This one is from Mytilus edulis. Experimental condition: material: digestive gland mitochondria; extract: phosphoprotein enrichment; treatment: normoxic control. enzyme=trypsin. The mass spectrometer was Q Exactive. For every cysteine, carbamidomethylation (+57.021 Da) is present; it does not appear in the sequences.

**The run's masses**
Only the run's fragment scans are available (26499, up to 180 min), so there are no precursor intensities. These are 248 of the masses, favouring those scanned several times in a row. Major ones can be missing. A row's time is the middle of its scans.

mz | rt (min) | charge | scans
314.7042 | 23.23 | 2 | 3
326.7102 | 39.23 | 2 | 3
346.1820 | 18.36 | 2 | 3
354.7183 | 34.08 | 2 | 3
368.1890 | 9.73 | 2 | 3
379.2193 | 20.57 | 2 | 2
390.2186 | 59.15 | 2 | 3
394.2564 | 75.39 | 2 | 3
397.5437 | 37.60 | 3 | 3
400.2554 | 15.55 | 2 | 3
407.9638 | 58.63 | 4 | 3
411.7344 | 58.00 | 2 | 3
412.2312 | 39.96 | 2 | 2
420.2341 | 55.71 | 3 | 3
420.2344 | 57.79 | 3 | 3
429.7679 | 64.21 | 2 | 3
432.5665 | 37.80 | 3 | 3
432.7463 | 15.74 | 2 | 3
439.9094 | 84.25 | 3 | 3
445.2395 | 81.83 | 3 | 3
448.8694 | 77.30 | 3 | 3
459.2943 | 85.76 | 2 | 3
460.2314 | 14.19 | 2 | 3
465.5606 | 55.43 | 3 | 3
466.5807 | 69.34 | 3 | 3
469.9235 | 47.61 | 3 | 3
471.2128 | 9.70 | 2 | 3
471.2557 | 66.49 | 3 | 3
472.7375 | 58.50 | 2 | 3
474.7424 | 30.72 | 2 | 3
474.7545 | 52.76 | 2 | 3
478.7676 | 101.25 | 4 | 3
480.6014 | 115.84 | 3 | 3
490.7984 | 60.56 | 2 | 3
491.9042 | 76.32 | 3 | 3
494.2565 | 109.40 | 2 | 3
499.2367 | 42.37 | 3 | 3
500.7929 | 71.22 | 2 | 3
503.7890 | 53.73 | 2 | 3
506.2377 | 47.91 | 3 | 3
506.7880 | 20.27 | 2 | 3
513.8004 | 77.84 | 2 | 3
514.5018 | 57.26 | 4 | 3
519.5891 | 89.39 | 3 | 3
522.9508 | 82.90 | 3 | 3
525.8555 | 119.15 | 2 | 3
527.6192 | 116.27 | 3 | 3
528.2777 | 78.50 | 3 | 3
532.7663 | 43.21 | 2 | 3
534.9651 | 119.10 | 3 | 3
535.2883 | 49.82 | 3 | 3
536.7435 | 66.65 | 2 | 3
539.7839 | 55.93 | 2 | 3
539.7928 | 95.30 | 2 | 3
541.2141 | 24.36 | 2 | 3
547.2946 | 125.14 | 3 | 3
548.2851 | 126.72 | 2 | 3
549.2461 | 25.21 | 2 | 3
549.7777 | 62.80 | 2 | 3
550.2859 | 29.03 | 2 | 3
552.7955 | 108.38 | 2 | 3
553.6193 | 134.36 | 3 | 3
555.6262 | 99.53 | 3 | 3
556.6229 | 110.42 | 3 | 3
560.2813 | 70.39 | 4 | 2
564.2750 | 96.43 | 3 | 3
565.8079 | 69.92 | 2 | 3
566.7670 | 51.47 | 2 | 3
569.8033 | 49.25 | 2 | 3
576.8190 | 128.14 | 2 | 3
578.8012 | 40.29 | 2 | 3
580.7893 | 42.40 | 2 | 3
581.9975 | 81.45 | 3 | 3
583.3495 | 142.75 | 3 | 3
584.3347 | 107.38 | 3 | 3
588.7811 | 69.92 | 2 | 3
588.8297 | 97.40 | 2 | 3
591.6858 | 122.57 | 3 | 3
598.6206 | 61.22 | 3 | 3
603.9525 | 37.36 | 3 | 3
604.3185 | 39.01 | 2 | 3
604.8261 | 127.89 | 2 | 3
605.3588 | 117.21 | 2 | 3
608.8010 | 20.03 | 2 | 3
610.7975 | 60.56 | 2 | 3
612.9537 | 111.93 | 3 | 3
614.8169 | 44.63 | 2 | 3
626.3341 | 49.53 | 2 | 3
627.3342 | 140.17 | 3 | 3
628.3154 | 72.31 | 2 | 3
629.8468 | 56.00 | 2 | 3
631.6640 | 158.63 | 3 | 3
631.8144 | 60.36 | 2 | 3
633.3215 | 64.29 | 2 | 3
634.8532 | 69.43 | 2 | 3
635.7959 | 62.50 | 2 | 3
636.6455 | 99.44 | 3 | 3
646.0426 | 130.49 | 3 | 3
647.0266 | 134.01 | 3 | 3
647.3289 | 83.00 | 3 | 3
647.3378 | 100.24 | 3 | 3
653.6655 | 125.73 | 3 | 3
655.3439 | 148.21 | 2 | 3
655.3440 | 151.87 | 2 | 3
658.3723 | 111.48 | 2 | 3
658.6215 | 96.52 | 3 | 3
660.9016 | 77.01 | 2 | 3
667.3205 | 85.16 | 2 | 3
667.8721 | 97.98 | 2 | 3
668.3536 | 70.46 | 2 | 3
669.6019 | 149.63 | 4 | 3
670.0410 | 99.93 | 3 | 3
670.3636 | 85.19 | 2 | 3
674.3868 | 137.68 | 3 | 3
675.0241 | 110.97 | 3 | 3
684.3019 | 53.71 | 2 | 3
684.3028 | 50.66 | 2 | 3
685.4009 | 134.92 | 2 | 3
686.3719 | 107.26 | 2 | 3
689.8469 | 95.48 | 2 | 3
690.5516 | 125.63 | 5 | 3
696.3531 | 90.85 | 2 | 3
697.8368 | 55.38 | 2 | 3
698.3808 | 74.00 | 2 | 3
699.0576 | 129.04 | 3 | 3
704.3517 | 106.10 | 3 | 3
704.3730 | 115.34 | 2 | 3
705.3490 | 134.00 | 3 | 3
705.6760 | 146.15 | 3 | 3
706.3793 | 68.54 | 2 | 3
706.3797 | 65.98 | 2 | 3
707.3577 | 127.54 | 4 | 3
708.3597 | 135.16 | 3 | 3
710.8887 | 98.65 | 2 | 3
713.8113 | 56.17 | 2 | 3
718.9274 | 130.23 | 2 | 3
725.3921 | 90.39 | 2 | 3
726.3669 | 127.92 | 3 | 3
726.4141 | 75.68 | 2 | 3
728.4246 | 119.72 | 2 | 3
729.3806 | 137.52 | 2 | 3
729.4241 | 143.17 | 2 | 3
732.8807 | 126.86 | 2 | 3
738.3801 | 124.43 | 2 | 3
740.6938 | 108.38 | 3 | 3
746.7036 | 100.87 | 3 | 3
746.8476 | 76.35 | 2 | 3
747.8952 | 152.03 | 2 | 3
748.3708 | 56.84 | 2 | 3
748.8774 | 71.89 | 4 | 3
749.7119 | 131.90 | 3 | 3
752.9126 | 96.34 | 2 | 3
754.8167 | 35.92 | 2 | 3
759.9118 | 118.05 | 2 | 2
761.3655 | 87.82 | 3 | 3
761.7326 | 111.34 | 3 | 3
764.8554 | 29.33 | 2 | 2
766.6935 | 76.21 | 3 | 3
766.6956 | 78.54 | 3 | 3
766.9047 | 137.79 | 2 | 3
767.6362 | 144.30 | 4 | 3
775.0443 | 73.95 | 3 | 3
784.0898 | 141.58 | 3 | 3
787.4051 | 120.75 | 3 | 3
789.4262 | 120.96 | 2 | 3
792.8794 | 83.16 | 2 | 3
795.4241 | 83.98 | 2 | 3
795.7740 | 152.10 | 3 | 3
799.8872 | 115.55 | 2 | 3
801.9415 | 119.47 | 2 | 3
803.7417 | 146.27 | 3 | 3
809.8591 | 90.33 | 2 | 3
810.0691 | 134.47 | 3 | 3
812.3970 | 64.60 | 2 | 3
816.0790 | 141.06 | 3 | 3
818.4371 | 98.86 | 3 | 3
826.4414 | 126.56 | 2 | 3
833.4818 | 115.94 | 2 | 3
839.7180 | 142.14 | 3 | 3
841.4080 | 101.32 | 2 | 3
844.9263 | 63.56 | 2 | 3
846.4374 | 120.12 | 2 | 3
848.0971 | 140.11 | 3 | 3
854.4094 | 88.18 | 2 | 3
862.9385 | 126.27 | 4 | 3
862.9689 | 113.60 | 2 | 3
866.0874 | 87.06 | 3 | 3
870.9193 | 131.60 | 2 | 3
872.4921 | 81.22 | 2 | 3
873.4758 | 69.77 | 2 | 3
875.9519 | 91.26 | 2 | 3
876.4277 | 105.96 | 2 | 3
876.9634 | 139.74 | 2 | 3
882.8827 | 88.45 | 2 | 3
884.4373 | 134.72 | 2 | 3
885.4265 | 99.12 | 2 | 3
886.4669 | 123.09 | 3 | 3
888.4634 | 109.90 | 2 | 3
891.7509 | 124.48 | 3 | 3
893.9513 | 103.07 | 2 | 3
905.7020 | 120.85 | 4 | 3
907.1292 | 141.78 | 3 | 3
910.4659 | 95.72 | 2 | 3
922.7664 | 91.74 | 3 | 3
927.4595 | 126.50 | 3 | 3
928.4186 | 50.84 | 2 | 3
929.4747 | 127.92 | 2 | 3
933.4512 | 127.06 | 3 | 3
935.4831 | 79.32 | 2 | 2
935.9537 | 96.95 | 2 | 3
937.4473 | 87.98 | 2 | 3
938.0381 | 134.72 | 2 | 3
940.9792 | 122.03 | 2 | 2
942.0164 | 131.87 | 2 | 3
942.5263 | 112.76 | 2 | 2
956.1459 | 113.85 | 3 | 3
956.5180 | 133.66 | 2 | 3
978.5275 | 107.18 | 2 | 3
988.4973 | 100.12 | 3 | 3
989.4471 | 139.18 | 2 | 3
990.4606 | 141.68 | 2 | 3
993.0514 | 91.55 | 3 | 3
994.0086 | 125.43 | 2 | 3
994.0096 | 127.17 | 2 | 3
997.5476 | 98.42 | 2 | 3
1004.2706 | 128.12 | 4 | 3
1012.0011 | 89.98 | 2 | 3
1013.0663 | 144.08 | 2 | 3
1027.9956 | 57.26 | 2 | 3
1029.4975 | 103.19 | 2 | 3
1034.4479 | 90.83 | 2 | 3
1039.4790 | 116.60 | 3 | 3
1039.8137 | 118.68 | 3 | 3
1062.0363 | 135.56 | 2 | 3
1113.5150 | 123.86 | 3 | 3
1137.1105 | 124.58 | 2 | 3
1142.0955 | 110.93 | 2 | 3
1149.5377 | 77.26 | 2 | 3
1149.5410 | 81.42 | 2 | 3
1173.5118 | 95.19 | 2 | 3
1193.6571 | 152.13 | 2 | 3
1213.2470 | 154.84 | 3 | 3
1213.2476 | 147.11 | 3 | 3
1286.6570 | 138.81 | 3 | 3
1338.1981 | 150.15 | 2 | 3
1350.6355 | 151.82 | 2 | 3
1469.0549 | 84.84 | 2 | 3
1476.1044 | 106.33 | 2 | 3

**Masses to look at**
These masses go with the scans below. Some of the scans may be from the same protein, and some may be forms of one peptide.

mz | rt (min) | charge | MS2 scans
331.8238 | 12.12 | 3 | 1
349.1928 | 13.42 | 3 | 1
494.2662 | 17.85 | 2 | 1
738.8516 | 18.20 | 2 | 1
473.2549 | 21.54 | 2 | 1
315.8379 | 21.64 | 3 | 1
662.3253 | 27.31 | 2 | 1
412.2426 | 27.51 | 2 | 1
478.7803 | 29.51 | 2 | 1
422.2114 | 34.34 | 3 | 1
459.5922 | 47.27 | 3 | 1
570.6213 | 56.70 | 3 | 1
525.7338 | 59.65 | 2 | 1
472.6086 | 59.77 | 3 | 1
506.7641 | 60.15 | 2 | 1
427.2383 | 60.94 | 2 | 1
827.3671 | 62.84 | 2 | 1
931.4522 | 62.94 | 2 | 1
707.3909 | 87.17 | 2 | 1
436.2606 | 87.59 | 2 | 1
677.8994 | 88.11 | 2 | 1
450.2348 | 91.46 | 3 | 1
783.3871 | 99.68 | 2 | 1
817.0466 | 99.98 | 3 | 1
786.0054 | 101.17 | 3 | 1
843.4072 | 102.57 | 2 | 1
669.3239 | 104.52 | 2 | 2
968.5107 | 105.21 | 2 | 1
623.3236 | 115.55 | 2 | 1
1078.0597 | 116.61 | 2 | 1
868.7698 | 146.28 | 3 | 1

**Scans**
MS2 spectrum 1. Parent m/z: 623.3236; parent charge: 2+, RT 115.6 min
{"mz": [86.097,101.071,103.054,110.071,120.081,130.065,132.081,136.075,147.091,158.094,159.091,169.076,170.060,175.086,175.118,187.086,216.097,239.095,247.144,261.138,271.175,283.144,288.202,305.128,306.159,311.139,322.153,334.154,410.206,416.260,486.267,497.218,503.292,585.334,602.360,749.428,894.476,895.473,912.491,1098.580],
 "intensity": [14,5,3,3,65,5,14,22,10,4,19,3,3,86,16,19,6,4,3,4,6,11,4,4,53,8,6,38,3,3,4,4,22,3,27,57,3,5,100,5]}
Peptide matches:
#1 FWYFVSQLR (confidence 99%)
Protein: 60S ribosomal protein L18a (MEDL_65605, A0A8S3V934)
Fragment ions:
- y7+, 912.491
- imm. F, 120.081
- y6+, 749.428
- a2+, 306.159
- b2+, 334.154
- y5+, 602.360
- imm. Y, 136.075
- y4+, 503.292
- imm. W, 159.091
- y1+, 175.118
- imm. L/I, 86.097
- internal YF-CO, 283.144
- internal YF, 311.139
- y2-NH3+, 271.175
- internal SQ, 216.097
- imm. Q, 101.071
- y1-NH3+, 158.094
- y4-NH3+, 486.267
- y2+, 288.202
- b3+, 497.218
- y3+, 416.260
- y7-H2O+, 894.476
- y5-NH3+, 585.334
- internal YFV, 410.206
- internal FV, 247.144

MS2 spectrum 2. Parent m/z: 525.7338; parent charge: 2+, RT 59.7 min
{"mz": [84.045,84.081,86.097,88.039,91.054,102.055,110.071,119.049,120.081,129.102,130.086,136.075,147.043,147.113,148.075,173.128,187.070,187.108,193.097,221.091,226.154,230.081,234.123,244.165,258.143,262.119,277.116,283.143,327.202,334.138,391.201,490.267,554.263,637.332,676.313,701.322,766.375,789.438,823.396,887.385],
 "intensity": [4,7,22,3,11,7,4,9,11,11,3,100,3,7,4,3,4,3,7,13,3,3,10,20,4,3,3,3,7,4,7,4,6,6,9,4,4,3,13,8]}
Peptide matches:
#1 YGEFYM[+15.9949]PK (confidence 99%)
Protein: Vitellogenin (MEDL_8662, A0A8S3QDI8)
Fragment ions:
- imm. Y, 136.075
- y2+, 244.165
- b2+, 221.091
- y7-CH4SO+, 823.396
- imm. F, 120.081
- y1-H2O+, 129.102
- y3+, 391.201
- imm. E, 102.055
- a2+, 193.097
- y1+, 147.113
- imm. K-NH3, 84.081
- y3-CH4SO+, 327.202
- y5-CH4SO+, 637.332
- y4+, 554.263
- imm. E-H2O, 84.045
- internal GEF, 334.138
- internal GE, 187.070
- y6-CH4SO+, 766.375
- y4-CH4SO+, 490.267
- y2-H2O+, 226.154
- y1-NH3+, 130.086
- internal EF, 277.116

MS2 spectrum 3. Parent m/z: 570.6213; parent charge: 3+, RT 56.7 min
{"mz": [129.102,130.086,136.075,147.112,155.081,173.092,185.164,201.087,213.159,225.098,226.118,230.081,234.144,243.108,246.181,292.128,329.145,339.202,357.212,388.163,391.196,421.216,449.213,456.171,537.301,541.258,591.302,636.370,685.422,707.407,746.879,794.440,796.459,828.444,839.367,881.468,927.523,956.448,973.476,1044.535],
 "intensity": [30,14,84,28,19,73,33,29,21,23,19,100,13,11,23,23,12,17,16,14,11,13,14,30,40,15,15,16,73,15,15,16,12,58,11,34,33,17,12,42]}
Peptide matches:
#1 AEQISHYSSAVYQVK (confidence 99%)
Protein: Vitellogenin (MEDL_8662, A0A8S3QDI8)
Fragment ions:
- imm. Y, 136.075
- a2+, 173.092
- y9+, 1044.535
- y4+, 537.301
- y8+, 881.468
- y1-H2O+, 129.102
- b2+, 201.087
- y1+, 147.112
- y2+, 246.181
- internal SH, 225.098
- internal YQ, 292.128
- y3-NH3+, 357.212
- y7+, 794.440
- y5+, 636.370
- y10++, 591.302
- y13-NH3++, 746.879
- y6+, 707.407
- internal SHY, 388.163
- y1-NH3+, 130.086
- b3+, 329.145
- internal VYQ, 391.196

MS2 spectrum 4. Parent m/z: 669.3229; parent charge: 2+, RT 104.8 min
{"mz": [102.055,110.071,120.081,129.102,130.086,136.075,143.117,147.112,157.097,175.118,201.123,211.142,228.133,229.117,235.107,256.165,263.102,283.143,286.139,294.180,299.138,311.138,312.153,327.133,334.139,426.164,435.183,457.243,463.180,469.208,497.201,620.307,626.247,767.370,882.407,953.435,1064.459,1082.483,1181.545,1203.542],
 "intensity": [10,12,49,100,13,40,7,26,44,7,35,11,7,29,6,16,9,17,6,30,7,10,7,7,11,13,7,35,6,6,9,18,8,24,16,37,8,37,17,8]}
Peptide matches:
#1 GVVEADFYYFK (confidence 99%)
Protein: Vitellogenin (MEDL_8662, A0A8S3QDI8)
Fragment ions:
- a2+, 129.102
- imm. F, 120.081
- b2+, 157.097
- imm. Y, 136.075
- y7+, 953.435
- y8+, 1082.483
- internal VE-CO, 201.123
- y3+, 457.243
- y2+, 294.180
- internal VE, 229.117
- y1+, 147.112
- y5+, 767.370
- y4+, 620.307
- y9+, 1181.545
- internal FY-CO, 283.143
- b3+, 256.165
- y6+, 882.407
- internal DFY, 426.164
- y1-NH3+, 130.086
- internal ADF, 334.139
- internal FY, 311.138
- imm. E, 102.055
- internal DF, 263.102
- internal ADFY, 497.201
- y8-H2O+, 1064.459
- internal YY, 327.133
- internal YY-CO, 299.138
- internal EADF, 463.180
- internal DF-CO, 235.107

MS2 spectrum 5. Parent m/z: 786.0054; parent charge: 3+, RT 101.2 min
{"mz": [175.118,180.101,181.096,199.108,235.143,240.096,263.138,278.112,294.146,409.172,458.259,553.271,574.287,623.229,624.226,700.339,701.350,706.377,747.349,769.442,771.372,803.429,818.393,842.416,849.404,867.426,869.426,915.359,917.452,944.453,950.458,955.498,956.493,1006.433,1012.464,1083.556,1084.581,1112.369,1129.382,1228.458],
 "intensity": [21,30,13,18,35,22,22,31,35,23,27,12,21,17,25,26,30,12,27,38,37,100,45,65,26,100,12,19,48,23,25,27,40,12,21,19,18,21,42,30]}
Peptide matches: unidentified

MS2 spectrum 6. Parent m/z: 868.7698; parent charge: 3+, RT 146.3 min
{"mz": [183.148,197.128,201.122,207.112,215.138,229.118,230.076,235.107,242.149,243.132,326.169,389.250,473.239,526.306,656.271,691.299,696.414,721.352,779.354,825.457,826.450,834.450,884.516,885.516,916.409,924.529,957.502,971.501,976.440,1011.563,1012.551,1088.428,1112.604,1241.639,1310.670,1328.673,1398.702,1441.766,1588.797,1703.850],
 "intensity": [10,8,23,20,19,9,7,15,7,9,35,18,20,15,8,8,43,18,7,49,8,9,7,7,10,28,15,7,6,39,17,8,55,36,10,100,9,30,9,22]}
Peptide matches:
#1 FSIDNNPLDFLSETSVEGLHTLR (confidence 99%)
Protein: Uncharacterized protein (MEDL_36262, A0A8S3SMJ9)
Fragment ions:
- y12+, 1328.673
- y10+, 1112.604
- y7+, 825.457
- y6+, 696.414
- y9+, 1011.563
- y11+, 1241.639
- internal PLD, 326.169
- y13+, 1441.766
- y8+, 924.529
- internal SI, 201.122
- y15+, 1703.850
- internal PLDF, 473.239
- a2+, 207.112
- internal TL, 215.138
- y3+, 389.250
- b2+, 235.107
- y4+, 526.306
- y17++, 957.502
- y12-H2O+, 1310.670
- internal ID, 229.118
- b6+, 691.299
- internal TL-H2O, 197.128
- internal DN, 230.076

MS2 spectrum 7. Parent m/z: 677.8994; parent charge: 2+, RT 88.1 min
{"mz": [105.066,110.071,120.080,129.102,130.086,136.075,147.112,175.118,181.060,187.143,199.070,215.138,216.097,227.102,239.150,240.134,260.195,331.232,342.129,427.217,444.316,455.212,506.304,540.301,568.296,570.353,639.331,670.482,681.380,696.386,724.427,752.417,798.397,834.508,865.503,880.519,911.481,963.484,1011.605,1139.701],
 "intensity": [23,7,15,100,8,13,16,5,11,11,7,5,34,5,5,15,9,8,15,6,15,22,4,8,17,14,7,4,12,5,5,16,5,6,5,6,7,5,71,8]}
Peptide matches:
#1 SQKPEDLILALK (confidence 99%)
Protein: Vitellogenin (MEDL_8662, A0A8S3QDI8)
Fragment ions:
- y1-H2O+, 129.102
- y9+, 1011.605
- b2+, 216.097
- internal PEDL, 455.212
- internal PEDLI, 568.296
- y1+, 147.112
- internal PED, 342.129
- y4+, 444.316
- y10++, 570.353
- internal PEDLIL, 681.380
- y2+, 260.195
- y3+, 331.232
- y10+, 1139.701
- y1-NH3+, 130.086
- b2-NH3+, 199.070
- b8+, 911.481
- b7+, 798.397
- y6+, 670.482
- y9++, 506.304

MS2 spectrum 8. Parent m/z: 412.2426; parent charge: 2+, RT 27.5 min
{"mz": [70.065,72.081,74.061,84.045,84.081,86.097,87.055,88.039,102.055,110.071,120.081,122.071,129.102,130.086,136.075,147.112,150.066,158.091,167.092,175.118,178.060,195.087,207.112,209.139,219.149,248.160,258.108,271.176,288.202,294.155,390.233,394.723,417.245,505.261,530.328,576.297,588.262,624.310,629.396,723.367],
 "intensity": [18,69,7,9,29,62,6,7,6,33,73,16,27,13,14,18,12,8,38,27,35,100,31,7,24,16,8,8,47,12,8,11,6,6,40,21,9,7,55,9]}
Peptide matches:
#1 GHVLEIR (confidence 99%)
Protein: Vitellogenin (MEDL_8662, A0A8S3QDI8)
Fragment ions:
- b2+, 195.087
- imm. V, 72.081
- imm. L/I, 86.097
- y5+, 629.396
- y2+, 288.202
- y4+, 530.328
- a2+, 167.092
- imm. H, 110.071
- y1+, 175.118
- b3+, 294.155
- imm. E-H2O, 84.045
- y2-NH3+, 271.176
- y1-NH3+, 158.091
- imm. E, 102.055
- y3+, 417.245

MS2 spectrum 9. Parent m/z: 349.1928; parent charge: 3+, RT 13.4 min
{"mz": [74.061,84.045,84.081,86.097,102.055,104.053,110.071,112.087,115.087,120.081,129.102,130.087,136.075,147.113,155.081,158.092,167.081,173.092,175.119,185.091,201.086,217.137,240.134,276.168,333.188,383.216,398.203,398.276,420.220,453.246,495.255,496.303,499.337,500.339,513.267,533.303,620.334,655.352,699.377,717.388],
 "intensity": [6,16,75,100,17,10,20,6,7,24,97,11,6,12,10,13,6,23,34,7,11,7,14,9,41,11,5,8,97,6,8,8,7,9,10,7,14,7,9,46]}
Peptide matches:
#1 AEKPSLSGTR (confidence 99%)
Protein: 5MP1/2-like HEAT domain-containing protein (MEDL_25034, A0A8S3RS40)
Fragment ions:
- imm. L/I, 86.097
- y4+, 420.220
- imm. K-NH3, 84.081
- y7+, 717.388
- y3+, 333.188
- y1+, 175.119
- a2+, 173.092
- imm. E, 102.055
- imm. E-H2O, 84.045
- y6+, 620.334
- y1-NH3+, 158.092
- b2+, 201.086
- b5+, 513.267
- y2+, 276.168
- y7-H2O+, 699.377
- b5-H2O+, 495.255
- y5+, 533.303
- internal PS, 185.091
- imm. T, 74.061
- imm. R-NH3, 112.087
- internal PS-H2O, 167.081

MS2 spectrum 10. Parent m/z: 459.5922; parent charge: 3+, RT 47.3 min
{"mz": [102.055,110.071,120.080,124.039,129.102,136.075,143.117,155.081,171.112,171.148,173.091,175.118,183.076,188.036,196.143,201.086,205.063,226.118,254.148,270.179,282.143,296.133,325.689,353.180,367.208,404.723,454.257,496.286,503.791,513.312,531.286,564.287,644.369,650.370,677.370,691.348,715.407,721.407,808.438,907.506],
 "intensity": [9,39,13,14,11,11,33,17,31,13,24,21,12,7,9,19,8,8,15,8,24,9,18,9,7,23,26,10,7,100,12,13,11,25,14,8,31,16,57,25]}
Peptide matches: none found

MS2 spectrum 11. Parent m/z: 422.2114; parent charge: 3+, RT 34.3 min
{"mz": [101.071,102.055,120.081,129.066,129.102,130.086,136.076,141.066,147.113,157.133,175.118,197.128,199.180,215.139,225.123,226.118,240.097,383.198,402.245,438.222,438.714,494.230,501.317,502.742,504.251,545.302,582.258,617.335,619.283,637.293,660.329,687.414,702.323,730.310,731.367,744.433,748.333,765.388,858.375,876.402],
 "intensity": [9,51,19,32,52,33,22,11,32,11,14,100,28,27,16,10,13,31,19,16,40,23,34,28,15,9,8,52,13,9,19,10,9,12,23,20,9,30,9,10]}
Peptide matches:
#1 ELEQGERFEK (confidence 60%)
#2 something else (confidence 40%)
Protein: adenylate kinase (MEDL_5141, A0A8S3Q6C8), if the peptide is right
Fragment ions:
- y1-H2O+, 129.102
- a1+, 102.055
- y7-NH3++, 438.714
- y1-NH3+, 130.086
- y1+, 147.113
- y6++, 383.198
- y6+, 765.388
- y8-H2O++, 502.742
- a2+, 215.139
- imm. F, 120.081
- y7-H2O++, 438.222
- b2-H2O+, 225.123
- imm. Q, 101.071

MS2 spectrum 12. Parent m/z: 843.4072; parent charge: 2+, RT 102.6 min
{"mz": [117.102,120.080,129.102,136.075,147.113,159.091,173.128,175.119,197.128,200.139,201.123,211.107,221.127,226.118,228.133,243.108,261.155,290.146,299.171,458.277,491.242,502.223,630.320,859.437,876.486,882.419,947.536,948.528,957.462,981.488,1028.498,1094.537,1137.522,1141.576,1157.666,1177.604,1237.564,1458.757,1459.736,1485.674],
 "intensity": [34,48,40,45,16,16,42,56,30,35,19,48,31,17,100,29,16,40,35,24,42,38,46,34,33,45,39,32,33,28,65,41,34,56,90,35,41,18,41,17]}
Peptide matches:
#1 SPSCLLADNILPDDR (confidence 85%)
#2 something else (confidence 15%)
Protein: Vitellogenin (MEDL_8662, A0A8S3QDI8)
Fragment ions:
- y9+, 1028.498
- y1+, 175.119
- y10+, 1141.576
- y2+, 290.146
- y4+, 502.223
- y8+, 957.462
Looks chimeric with: VQADDPIAFNQLINK (2+), giving y1+ 147.113, b2+ 228.133, y2+ 261.155, b3+ 299.171, y7+ 876.486, y10+ 1157.666, y13+ 1458.757

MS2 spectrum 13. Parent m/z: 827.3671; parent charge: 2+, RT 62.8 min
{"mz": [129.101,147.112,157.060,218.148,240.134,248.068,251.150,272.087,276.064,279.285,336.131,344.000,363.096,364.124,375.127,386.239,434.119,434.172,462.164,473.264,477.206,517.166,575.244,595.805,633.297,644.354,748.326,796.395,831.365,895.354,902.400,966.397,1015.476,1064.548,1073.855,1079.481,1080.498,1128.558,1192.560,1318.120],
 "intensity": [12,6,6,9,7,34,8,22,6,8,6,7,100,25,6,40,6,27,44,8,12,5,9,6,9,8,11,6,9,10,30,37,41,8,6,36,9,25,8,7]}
Peptide matches:
#1 SCDVILAM[+15.9949]DCSPAAK (confidence 99%)
Protein: Vitellogenin (MEDL_8662, A0A8S3QDI8)
Fragment ions:
- b3+, 363.096
- b4+, 462.164
- y10-CH4SO+, 1015.476
- y4+, 386.239
- y9+, 966.397
- y10+, 1079.481
- b2+, 248.068
- y9-CH4SO+, 902.400
- y1-H2O+, 129.101
- y7+, 748.326
- y8+, 895.354
- y8-CH4SO+, 831.365
- b5+, 575.244
- y2+, 218.148
- y6+, 633.297
- y5+, 473.264
- y11+, 1192.560
- internal PAA, 240.134
- y1+, 147.112
- internal CD, 276.064

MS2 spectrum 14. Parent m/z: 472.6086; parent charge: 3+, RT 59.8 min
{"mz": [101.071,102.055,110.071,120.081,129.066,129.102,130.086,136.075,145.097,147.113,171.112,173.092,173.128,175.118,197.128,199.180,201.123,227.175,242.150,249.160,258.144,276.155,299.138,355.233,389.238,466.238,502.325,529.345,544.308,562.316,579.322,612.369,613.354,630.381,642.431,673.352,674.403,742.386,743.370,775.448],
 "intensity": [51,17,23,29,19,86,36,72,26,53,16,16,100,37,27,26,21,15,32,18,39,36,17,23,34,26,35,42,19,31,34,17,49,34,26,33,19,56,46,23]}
Peptide matches:
#1 KISESQIQLLEK (confidence 99%)
Protein: Vitellogenin (MEDL_8662, A0A8S3QDI8)
Fragment ions:
- y1-H2O+, 129.102
- y1+, 147.113
- imm. Q, 101.071
- y5-NH3+, 613.354
- y2-H2O+, 258.144
- y2+, 276.155
- y1-NH3+, 130.086
- y4+, 502.325
- y5+, 630.381
- y3+, 389.238
- b6+, 673.352
- b10-NH3++, 562.316
- internal IQL, 355.233
- y9++, 544.308
- y5-H2O+, 612.369
- imm. E, 102.055

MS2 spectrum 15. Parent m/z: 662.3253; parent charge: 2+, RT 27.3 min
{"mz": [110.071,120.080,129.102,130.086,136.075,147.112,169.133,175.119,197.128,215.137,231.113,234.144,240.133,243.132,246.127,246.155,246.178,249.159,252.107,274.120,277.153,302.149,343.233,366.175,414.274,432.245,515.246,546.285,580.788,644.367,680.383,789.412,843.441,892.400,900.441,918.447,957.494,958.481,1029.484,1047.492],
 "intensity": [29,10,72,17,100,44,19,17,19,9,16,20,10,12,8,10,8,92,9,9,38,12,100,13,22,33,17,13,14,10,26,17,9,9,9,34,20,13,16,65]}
Peptide matches:
#1 YLEEKDNPTSK (confidence 99%)
Protein: Vitellogenin (MEDL_8662, A0A8S3QDI8)
Fragment ions:
- imm. Y, 136.075
- a2+, 249.159
- y1-H2O+, 129.102
- y9+, 1047.492
- y1+, 147.112
- b2+, 277.153
- y8+, 918.447
- y4+, 432.245
- y2+, 234.144
- y9-H2O++, 515.246
- y1-NH3+, 130.086
- y7+, 789.412
- y9-H2O+, 1029.484
- y10++, 580.788
- y5+, 546.285
- internal LE, 243.132
- internal LE-CO, 215.137
- b7+, 892.400
- y8-H2O+, 900.441

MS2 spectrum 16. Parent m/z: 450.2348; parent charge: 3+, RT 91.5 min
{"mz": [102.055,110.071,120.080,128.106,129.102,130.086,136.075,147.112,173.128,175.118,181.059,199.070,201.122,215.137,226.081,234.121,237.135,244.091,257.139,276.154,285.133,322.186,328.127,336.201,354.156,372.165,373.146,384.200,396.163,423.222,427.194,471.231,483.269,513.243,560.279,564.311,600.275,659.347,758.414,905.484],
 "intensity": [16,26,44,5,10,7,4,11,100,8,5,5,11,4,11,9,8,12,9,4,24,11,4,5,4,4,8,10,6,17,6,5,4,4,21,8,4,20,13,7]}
Peptide matches:
#1 SLENFVVHFEK (confidence 99%)
Protein: 5MP1/2-like HEAT domain-containing protein (MEDL_25034, A0A8S3RS40)
Fragment ions:
- a2+, 173.128
- imm. F, 120.080
- imm. H, 110.071
- internal HF, 285.133
- y4+, 560.279
- y5+, 659.347
- y3+, 423.222
- imm. E, 102.055
- y6+, 758.414
- internal EN, 244.091
- y1+, 147.112
- b2+, 201.122
- internal EN-H2O, 226.081
- y1-H2O+, 129.102
- internal VHF, 384.200
- internal HF-CO, 257.139
- internal VH, 237.135
- y1-NH3+, 130.086
- y7+, 905.484
- internal VVH, 336.201
- internal FVVH, 483.269
- internal VHFE, 513.243
- y2+, 276.154

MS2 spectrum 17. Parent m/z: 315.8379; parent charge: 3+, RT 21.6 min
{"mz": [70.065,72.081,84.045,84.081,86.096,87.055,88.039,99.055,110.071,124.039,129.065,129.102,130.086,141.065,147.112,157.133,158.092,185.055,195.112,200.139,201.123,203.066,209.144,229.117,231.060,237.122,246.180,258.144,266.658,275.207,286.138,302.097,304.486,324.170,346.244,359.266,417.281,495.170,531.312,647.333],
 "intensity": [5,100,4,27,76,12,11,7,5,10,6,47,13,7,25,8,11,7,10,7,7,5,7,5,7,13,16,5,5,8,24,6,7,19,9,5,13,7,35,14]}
Peptide matches:
#1 NALDDAAKK (confidence 99%)
Protein: Signal peptidase complex subunit 2 (MEDL_27263, A0A8S3RX54)
Fragment ions:
- imm. L/I, 86.096
- y1-H2O+, 129.102
- imm. K-NH3, 84.081
- y1+, 147.112
- y6++, 324.170
- y6+, 647.333
- y4+, 417.281
- y1-NH3+, 130.086
- a1+, 87.055
- imm. D, 88.039
- a2+, 158.092
- y3+, 346.244
- y2+, 275.207
- y4++, 209.144
- internal DDA, 302.097
- y5-NH3++, 258.144
- y5++, 266.658

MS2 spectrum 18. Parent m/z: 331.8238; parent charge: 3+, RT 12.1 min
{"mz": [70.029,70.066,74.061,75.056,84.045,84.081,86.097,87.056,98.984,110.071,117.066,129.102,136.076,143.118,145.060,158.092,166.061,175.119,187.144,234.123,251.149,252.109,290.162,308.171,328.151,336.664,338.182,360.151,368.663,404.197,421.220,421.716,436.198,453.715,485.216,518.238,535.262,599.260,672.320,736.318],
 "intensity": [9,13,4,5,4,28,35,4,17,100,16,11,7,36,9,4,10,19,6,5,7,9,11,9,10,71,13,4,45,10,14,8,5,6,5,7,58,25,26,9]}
Peptide matches:
#1 SGIHNM[+15.9949]YR (confidence 99%)
Protein: 60S ribosomal protein L18a (MEDL_65605, A0A8S3V934)
Fragment ions:
- imm. H, 110.071
- y5-CH4SO++, 336.664
- y4-CH4SO+, 535.262
- y5++, 368.663
- imm. L/I, 86.097
- y5-CH4SO+, 672.320
- y4+, 599.260
- y1+, 175.119
- a2+, 117.066
- y3-CH4SO+, 421.220
- y2+, 338.182
- internal HN, 252.109
- internal GIH, 308.171
- y5+, 736.318
- b2+, 145.060
- y7-CH4SO++, 421.716
- internal IH, 251.149
- imm. Y, 136.076
- y7++, 453.715
- y3+, 485.216
- y1-NH3+, 158.092
- y5-NH3++, 360.151
- imm. N, 87.056

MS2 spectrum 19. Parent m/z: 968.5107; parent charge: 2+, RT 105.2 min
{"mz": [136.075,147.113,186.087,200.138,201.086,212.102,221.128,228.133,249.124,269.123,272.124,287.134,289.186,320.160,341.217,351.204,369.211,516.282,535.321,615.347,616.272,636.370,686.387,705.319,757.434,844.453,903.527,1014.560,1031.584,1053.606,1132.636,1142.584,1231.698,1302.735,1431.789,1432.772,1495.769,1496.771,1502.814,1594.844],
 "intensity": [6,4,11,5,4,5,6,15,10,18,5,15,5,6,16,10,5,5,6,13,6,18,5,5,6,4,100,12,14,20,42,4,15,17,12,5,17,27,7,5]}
Peptide matches:
#1 GQTFAEAVTQPGITFVAAK (confidence 99%)
Protein: CTSD (MEDL_10698, A0A8S3QMP9)
Fragment ions:
- y9+, 903.527
- y11+, 1132.636
- b3-H2O+, 269.123
- y6+, 636.370
- y13+, 1302.735
- b3+, 287.134
- y12+, 1231.698
- y10+, 1031.584
- internal PGITFV, 615.347
- y14+, 1431.789
- y10-NH3+, 1014.560
- b2+, 186.087
- internal TF, 249.124
- y15+, 1502.814
- y5+, 535.321
- internal TFA, 320.160
- b6-H2O+, 616.272
- internal TF-CO, 221.128
- internal AEA, 272.124
- b7+, 705.319
- internal PGITF, 516.282
- internal PGIT, 369.211
- y2-H2O+, 200.138
- y3+, 289.186
- internal AE, 201.086
- y1+, 147.113

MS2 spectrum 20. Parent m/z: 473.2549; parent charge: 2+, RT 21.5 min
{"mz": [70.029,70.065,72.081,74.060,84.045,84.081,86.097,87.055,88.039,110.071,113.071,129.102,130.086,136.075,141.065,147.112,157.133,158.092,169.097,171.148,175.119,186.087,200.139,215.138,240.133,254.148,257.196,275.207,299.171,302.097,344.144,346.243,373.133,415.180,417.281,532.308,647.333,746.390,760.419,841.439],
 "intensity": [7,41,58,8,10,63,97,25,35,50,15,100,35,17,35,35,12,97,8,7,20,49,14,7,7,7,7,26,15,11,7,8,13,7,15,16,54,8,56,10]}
The same neutral mass as scan 17, at another charge and at about the same time. Recurring here: that scan's y1+, y2+, y3+, y4+ and y6+.
Peptide matches:
#1 NALDDAAKK (confidence 99%)
Protein: Signal peptidase complex subunit 2 (MEDL_27263, A0A8S3RX54)
Fragment ions:
- y1-H2O+, 129.102
- imm. L/I, 86.097
- a2+, 158.092
- imm. K-NH3, 84.081
- y7+, 760.419
- y6+, 647.333
- b2+, 186.087
- imm. D, 88.039
- y1+, 147.112
- y1-NH3+, 130.086
- y2+, 275.207
- a1+, 87.055
- y5+, 532.308
- b3+, 299.171
- y4+, 417.281
- internal AK, 200.139
- internal DDAA, 373.133
- internal DDA, 302.097
- y3+, 346.243
- internal LDD, 344.144
- y2-H2O+, 257.196
- internal ALDD, 415.180

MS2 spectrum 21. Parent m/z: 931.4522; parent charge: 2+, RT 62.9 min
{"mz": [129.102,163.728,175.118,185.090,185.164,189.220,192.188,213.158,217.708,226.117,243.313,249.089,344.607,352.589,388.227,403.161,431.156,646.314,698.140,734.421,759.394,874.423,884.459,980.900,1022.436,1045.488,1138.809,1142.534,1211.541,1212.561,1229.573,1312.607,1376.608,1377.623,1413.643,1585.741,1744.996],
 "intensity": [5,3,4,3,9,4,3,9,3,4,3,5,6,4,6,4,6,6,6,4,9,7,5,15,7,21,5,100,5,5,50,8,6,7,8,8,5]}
Peptide matches:
#1 IVATTM[+15.9949]SPGNDIEENVR (confidence 99%)
Protein: Rab5 (MEDL_33987, A0A8S3SR47)
Fragment ions:
- y10+, 1142.534
- y11+, 1229.573
- y9+, 1045.488
- b2+, 213.158
- y6+, 759.394
- a2+, 185.164
- y15-CH4SO+, 1585.741
- y12-CH4SO+, 1312.607
- y13-CH4SO+, 1413.643
- y12+ isotope, 1377.623
- b9+, 874.423
- y3+, 388.227
- y5+, 646.314
- y12+, 1376.608
- y11-NH3+, 1212.561
- internal TM[+15.9949], 249.089
- y11-H2O+, 1211.541
- y1+, 175.118
- internal SP, 185.090

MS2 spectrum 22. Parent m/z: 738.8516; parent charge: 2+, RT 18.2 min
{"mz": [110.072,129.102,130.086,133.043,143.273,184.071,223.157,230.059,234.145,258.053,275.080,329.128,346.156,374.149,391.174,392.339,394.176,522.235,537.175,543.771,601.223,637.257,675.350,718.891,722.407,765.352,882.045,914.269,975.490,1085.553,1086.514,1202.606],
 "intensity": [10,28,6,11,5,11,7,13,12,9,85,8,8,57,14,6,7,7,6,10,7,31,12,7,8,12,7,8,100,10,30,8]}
Peptide matches:
#1 CNVQPIKDQCSK (confidence 99%)
Protein: Vitellogenin (MEDL_8662, A0A8S3QDI8)
Fragment ions:
- y8+, 975.490
- b2+, 275.080
- b3+, 374.149
- y5+, 637.257
- y9-NH3+, 1086.514
- y1-H2O+, 129.102
- y2+, 234.145
- y6+, 765.352
- a1+, 133.043
- y9-NH3++, 543.771
- y9-H2O+, 1085.553
- b2-NH3+, 258.053
- y10+, 1202.606
- a3+, 346.156
- y4+, 522.235
- y3+, 394.176
- y1-NH3+, 130.086

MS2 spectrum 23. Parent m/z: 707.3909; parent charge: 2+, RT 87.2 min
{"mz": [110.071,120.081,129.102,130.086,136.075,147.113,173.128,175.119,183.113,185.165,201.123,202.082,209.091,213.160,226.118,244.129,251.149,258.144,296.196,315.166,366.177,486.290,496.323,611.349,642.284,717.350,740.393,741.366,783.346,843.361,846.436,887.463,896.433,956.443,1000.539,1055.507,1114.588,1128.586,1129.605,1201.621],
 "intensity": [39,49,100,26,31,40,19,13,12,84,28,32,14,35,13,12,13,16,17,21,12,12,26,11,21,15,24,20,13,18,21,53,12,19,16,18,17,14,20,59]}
Peptide matches:
#1 VLSNLFEDHLVK (confidence 99%)
Protein: 5MP1/2-like HEAT domain-containing protein (MEDL_25034, A0A8S3RS40)
Fragment ions:
- y1-H2O+, 129.102
- a2+, 185.165
- y10+, 1201.621
- y7+, 887.463
- imm. F, 120.081
- y1+, 147.113
- imm. H, 110.071
- b2+, 213.160
- internal SN, 202.082
- internal LS, 201.123
- y1-NH3+, 130.086
- y4+, 496.323
- y6+, 740.393
- internal LSN, 315.166
- internal LS-CO, 173.128
- b9+, 1055.507
- y9+, 1114.588
- y8+, 1000.539
- internal HL, 251.149
- internal DHL, 366.177
- internal LS-H2O, 183.113
- y5+, 611.349

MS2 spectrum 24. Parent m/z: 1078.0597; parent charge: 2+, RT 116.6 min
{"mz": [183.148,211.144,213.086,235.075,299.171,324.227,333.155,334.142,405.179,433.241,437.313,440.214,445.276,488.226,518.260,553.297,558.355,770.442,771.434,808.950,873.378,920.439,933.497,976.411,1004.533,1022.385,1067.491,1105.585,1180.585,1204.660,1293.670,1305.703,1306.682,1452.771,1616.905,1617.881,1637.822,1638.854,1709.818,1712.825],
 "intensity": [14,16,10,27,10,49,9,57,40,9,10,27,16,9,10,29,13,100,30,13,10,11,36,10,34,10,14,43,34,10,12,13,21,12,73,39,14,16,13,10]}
Peptide matches:
#1 M[+15.9949]SVAINAFTVTAYPDINIAK (confidence 99%)
Protein: Vitellogenin (MEDL_8662, A0A8S3QDI8)
Fragment ions:
- y7+, 770.442
- b3+, 334.142
- y10+, 1105.585
- b4+, 405.179
- y8+, 933.497
- y9+, 1004.533
- y10++, 553.297
- b2+, 235.075
- internal PDIN, 440.214
- y4+, 445.276
- y12+, 1305.703
- y5+, 558.355
- y13+, 1452.771
- b5+, 518.260
- y11+, 1204.660
- internal AIN, 299.171
- internal PD, 213.086
- internal NAF, 333.155

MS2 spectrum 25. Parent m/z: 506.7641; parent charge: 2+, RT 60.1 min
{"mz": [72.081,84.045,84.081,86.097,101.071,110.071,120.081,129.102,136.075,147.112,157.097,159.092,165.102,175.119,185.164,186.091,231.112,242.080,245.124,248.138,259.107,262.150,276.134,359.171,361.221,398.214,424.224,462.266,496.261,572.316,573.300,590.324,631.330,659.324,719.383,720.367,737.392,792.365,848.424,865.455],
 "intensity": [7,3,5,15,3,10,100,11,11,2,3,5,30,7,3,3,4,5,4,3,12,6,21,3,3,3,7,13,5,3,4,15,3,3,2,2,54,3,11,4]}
Peptide matches:
#1 FQFQTVSR (confidence 99%)
Protein: Vitellogenin (MEDL_8662, A0A8S3QDI8)
Fragment ions:
- imm. F, 120.081
- y6+, 737.392
- b2+, 276.134
- y5+, 590.324
- y4+, 462.266
- b2-NH3+, 259.107
- y7-NH3+, 848.424
- imm. V, 72.081
- y1+, 175.119
- y7-H2O++, 424.224
- y2+, 262.150
- y2-NH3+, 245.124
- y5-NH3+, 573.300
- y7+, 865.455
- y3+, 361.221
- y5-H2O+, 572.316
- imm. Q-NH3, 84.045
- imm. Q, 101.071
- a2+, 248.138
- y6-H2O+, 719.383
- y6-NH3+, 720.367

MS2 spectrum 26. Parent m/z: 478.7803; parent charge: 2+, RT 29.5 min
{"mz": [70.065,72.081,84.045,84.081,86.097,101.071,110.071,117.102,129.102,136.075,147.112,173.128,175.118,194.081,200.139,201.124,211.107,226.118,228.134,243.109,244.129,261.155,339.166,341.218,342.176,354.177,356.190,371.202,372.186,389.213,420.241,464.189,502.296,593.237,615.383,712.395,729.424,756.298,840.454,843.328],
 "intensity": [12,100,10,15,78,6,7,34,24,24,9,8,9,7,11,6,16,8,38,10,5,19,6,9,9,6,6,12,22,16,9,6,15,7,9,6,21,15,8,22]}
Peptide matches:
#1 VQNLIQNK (confidence 99%)
Protein: Vitellogenin (MEDL_8662, A0A8S3QDI8)
Fragment ions:
- imm. V, 72.081
- imm. L/I, 86.097
- b2+, 228.134
- y1-H2O+, 129.102
- y3-NH3+, 372.186
- y6+, 729.424
- y2+, 261.155
- b2-NH3+, 211.107
- y3+, 389.213
- imm. K-NH3, 84.081
- y4+, 502.296
- y3-H2O+, 371.202
- a2+, 200.139
- internal QN, 243.109
- imm. Q-NH3, 84.045
- internal NLI, 341.218
- b3+, 342.176
- y1+, 147.112
- y5+, 615.383
- y7-NH3+, 840.454
- internal QNL, 356.190
- imm. Q, 101.071
- y6-NH3+, 712.395
- y2-NH3+, 244.129
Looks chimeric with: ISYECER (2+), giving y1+ 175.118, b2+ 201.124, y3+ 464.189, y4+ 593.237, y5+ 756.298, y6+ 843.328

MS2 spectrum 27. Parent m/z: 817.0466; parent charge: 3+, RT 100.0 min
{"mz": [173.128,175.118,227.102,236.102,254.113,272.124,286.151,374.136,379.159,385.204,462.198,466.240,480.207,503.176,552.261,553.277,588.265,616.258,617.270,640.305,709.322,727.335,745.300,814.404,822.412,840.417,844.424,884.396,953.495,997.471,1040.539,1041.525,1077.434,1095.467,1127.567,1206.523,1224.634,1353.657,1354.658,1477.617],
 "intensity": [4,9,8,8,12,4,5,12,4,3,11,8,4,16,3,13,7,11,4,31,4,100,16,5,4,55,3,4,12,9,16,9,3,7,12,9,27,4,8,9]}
Peptide matches:
#1 GTGTYPEM[+15.9949]EIEPSSLLSSSYQR via the M+1 peak (confidence 98%)
Protein: Vitellogenin (MEDL_8662, A0A8S3QDI8)
Fragment ions:
- y6+, 727.335
- y7+, 840.417
- y5+, 640.305
- y11+, 1224.634
- y9+, 1040.539
- internal PEM[+15.9949]E, 503.176
- y4+, 553.277
- y8+, 953.495
- internal PEM[+15.9949], 374.136
- y10+, 1127.567
- internal PSS-H2O, 254.113
- b5-H2O+, 462.198
- y1+, 175.118
- b14-H2O+, 1477.617
- internal PE, 227.102
- y3+, 466.240
- y12+ isotope, 1354.658
- b10+, 1095.467
- y2-NH3+, 286.151
- y12+, 1353.657
- internal PSS, 272.124
- y7-H2O+, 822.412
- b5+, 480.207
- y6-H2O+, 709.322
- internal SYQ, 379.159

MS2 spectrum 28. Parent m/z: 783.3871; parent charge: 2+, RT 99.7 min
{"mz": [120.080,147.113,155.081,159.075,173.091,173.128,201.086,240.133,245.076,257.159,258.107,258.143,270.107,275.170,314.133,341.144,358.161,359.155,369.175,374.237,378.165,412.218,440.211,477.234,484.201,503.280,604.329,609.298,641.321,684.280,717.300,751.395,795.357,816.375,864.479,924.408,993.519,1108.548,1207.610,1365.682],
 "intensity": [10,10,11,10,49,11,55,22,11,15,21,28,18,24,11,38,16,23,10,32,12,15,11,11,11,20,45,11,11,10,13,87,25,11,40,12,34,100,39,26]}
Peptide matches:
#1 AEGTVDEIFTEVQK (confidence 99%)
Protein: adenylate kinase (MEDL_5141, A0A8S3Q6C8)
Fragment ions:
- y9+, 1108.548
- y6+, 751.395
- b2+, 201.086
- a2+, 173.091
- y5+, 604.329
- y7+, 864.479
- y10+, 1207.610
- b4-H2O+, 341.144
- y8+, 993.519
- y3+, 374.237
- y2-NH3+, 258.143
- y12+, 1365.682
- y2+, 275.170
- b4+, 359.155
- b3+, 258.107
- y4+, 503.280
- internal DEI, 358.161
- y2-H2O+, 257.159
- internal FTE, 378.165
- internal DE, 245.076
- internal FTEV, 477.234
- b5-H2O+, 440.211
- y1+, 147.113
- b7-H2O+, 684.280
- internal GT, 159.075
- imm. F, 120.080

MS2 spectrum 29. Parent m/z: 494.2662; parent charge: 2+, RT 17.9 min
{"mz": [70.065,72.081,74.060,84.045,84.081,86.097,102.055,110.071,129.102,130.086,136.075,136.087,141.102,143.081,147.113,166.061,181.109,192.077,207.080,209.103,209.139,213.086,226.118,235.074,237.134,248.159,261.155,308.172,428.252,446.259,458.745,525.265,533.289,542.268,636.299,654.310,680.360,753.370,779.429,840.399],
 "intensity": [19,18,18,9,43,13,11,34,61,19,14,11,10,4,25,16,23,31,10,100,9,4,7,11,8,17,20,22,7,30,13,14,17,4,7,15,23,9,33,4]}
Peptide matches:
#1 AHVFSPTTK (confidence 99%)
Protein: SFXN5 (MEDL_6910, A0A8S3Q6Y0)
Fragment ions:
- b2+, 209.103
- y1-H2O+, 129.102
- imm. K-NH3, 84.081
- imm. H, 110.071
- y7+, 779.429
- y4+, 446.259
- y1+, 147.113
- a2+, 181.109
- y6+, 680.360
- b3+, 308.172
- y1-NH3+, 130.086
- imm. P, 70.065
- imm. T, 74.060
- imm. V, 72.081
- y2+, 248.159
- y5+, 533.289
- y8++, 458.745
- internal HV-CO, 209.139
- internal HV, 237.134
- y4-H2O+, 428.252
- b5+, 542.268

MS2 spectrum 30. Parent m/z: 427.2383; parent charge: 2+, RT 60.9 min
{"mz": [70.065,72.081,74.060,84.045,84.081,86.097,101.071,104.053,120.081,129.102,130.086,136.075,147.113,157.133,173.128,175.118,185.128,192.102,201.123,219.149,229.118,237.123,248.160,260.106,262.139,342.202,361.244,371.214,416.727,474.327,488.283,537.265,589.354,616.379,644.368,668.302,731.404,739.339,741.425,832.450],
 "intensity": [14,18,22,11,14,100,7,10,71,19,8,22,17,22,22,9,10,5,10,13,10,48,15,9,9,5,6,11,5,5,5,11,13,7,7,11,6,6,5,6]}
Peptide matches:
#1 TYDLLTK (confidence 99%)
Protein: AFG3 (MEDL_41289, A0A8S3TCP5)
Fragment ions:
- imm. L/I, 86.097
- a2+, 237.123
- a1+, 74.060
- imm. Y, 136.075
- y1-H2O+, 129.102
- y1+, 147.113
- y2+, 248.160
- imm. K-NH3, 84.081
- y5+, 589.354
- internal DL-CO, 201.123
- internal DL, 229.118
- y1-NH3+, 130.086
- y3+, 361.244
- y4+, 474.327
- internal DLL, 342.202
Looks chimeric with: FVSLTDKEALR (3+), giving y1+ 175.118, y4+ 488.283, y5+ 616.379, y6+ 731.404, y7+ 832.450

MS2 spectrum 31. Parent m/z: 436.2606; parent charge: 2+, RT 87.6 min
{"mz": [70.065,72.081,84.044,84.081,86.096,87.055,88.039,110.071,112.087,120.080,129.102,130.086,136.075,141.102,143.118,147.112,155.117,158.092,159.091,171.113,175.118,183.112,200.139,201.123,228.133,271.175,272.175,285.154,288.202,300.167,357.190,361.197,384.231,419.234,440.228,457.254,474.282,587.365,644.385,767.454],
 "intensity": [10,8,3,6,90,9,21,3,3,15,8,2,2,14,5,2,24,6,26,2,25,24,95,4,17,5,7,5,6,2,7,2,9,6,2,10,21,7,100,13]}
Peptide matches:
#1 NIGIWLR (confidence 99%)
Protein: 60S ribosomal protein L18a (MEDL_65605, A0A8S3V934)
Fragment ions:
- y5+, 644.385
- a2+, 200.139
- imm. L/I, 86.096
- imm. W, 159.091
- y1+, 175.118
- y3+, 474.282
- b2+, 228.133
- y3-NH3+, 457.254
- a1+, 87.055
- internal GIW, 357.190
- y4+, 587.365
- internal IW-CO, 272.175
- y2+, 288.202
- y1-NH3+, 158.092
- y2-NH3+, 271.175
- internal IG-CO, 143.118
- b3+, 285.154
- imm. R-NH3, 112.087
- internal IW, 300.167
- internal IG, 171.113

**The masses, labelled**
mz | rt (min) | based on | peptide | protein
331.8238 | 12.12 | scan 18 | SGIHNM[+15.9949]YR | 60S ribosomal protein L18a (A0A8S3V934)
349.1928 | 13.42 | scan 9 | AEKPSLSGTR | 5MP1/2-like HEAT domain-containing protein (A0A8S3RS40)
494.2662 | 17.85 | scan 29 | AHVFSPTTK | SFXN5 (A0A8S3Q6Y0)
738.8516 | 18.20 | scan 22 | CNVQPIKDQCSK | Vitellogenin (A0A8S3QDI8)
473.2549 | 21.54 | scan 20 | NALDDAAKK | Signal peptidase complex subunit 2 (A0A8S3RX54)
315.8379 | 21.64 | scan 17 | NALDDAAKK | Signal peptidase complex subunit 2 (A0A8S3RX54)
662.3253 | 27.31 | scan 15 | YLEEKDNPTSK | Vitellogenin (A0A8S3QDI8)
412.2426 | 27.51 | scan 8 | GHVLEIR | Vitellogenin (A0A8S3QDI8)
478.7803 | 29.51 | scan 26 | VQNLIQNK | Vitellogenin (A0A8S3QDI8)
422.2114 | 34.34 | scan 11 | ELEQGERFEK (uncertain) | adenylate kinase (A0A8S3Q6C8), if the peptide is right
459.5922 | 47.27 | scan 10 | unassigned | -
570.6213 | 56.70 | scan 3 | AEQISHYSSAVYQVK | Vitellogenin (A0A8S3QDI8)
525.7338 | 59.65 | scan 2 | YGEFYM[+15.9949]PK | Vitellogenin (A0A8S3QDI8)
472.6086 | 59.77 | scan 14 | KISESQIQLLEK | Vitellogenin (A0A8S3QDI8)
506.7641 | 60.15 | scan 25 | FQFQTVSR | Vitellogenin (A0A8S3QDI8)
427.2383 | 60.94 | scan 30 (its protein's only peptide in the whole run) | TYDLLTK | AFG3 (A0A8S3TCP5) (rests on one peptide)
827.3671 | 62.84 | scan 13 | SCDVILAM[+15.9949]DCSPAAK | Vitellogenin (A0A8S3QDI8)
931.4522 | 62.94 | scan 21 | IVATTM[+15.9949]SPGNDIEENVR | Rab5 (A0A8S3SR47)
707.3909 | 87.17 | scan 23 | VLSNLFEDHLVK | 5MP1/2-like HEAT domain-containing protein (A0A8S3RS40)
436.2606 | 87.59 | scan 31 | NIGIWLR | 60S ribosomal protein L18a (A0A8S3V934)
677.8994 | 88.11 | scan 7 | SQKPEDLILALK | Vitellogenin (A0A8S3QDI8)
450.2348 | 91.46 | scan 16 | SLENFVVHFEK | 5MP1/2-like HEAT domain-containing protein (A0A8S3RS40)
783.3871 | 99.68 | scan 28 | AEGTVDEIFTEVQK | adenylate kinase (A0A8S3Q6C8)
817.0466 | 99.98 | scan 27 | GTGTYPEM[+15.9949]EIEPSSLLSSSYQR via the M+1 peak | Vitellogenin (A0A8S3QDI8)
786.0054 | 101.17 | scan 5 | unassigned | -
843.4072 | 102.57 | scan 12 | SPSCLLADNILPDDR | Vitellogenin (A0A8S3QDI8)
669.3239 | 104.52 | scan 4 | GVVEADFYYFK | Vitellogenin (A0A8S3QDI8)
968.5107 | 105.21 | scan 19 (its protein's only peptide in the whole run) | GQTFAEAVTQPGITFVAAK | CTSD (A0A8S3QMP9) (rests on one peptide)
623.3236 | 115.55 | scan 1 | FWYFVSQLR | 60S ribosomal protein L18a (A0A8S3V934)
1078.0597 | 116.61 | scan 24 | M[+15.9949]SVAINAFTVTAYPDINIAK | Vitellogenin (A0A8S3QDI8)
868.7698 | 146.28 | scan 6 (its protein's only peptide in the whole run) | FSIDNNPLDFLSETSVEGLHTLR | Uncharacterized protein (A0A8S3SMJ9) (rests on one peptide)

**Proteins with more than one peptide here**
- Scans 1, 18 and 31: 3 peptides of 60S ribosomal protein L18a (MEDL_65605, A0A8S3V934). These scans cover residues 44-52, 77-83 and 88-95 of its 176 residues.
- Scans 2, 3, 4, 7, 8, 12, 13, 14, 15, 22, 24, 25, 26 and 27: 14 peptides of Vitellogenin (MEDL_8662, A0A8S3QDI8). These scans cover residues 78-85, 141-147, 467-486, 587-598, 991-1001, 1302-1323, 1714-1748, 2140-2150, 2201-2208, 2275-2289 and 2418-2444 of its 2547 residues.
- Scans 9, 16 and 23: 3 peptides of 5MP1/2-like HEAT domain-containing protein (MEDL_25034, A0A8S3RS40). These scans cover residues 5-14, 171-182 and 229-239 of its 313 residues.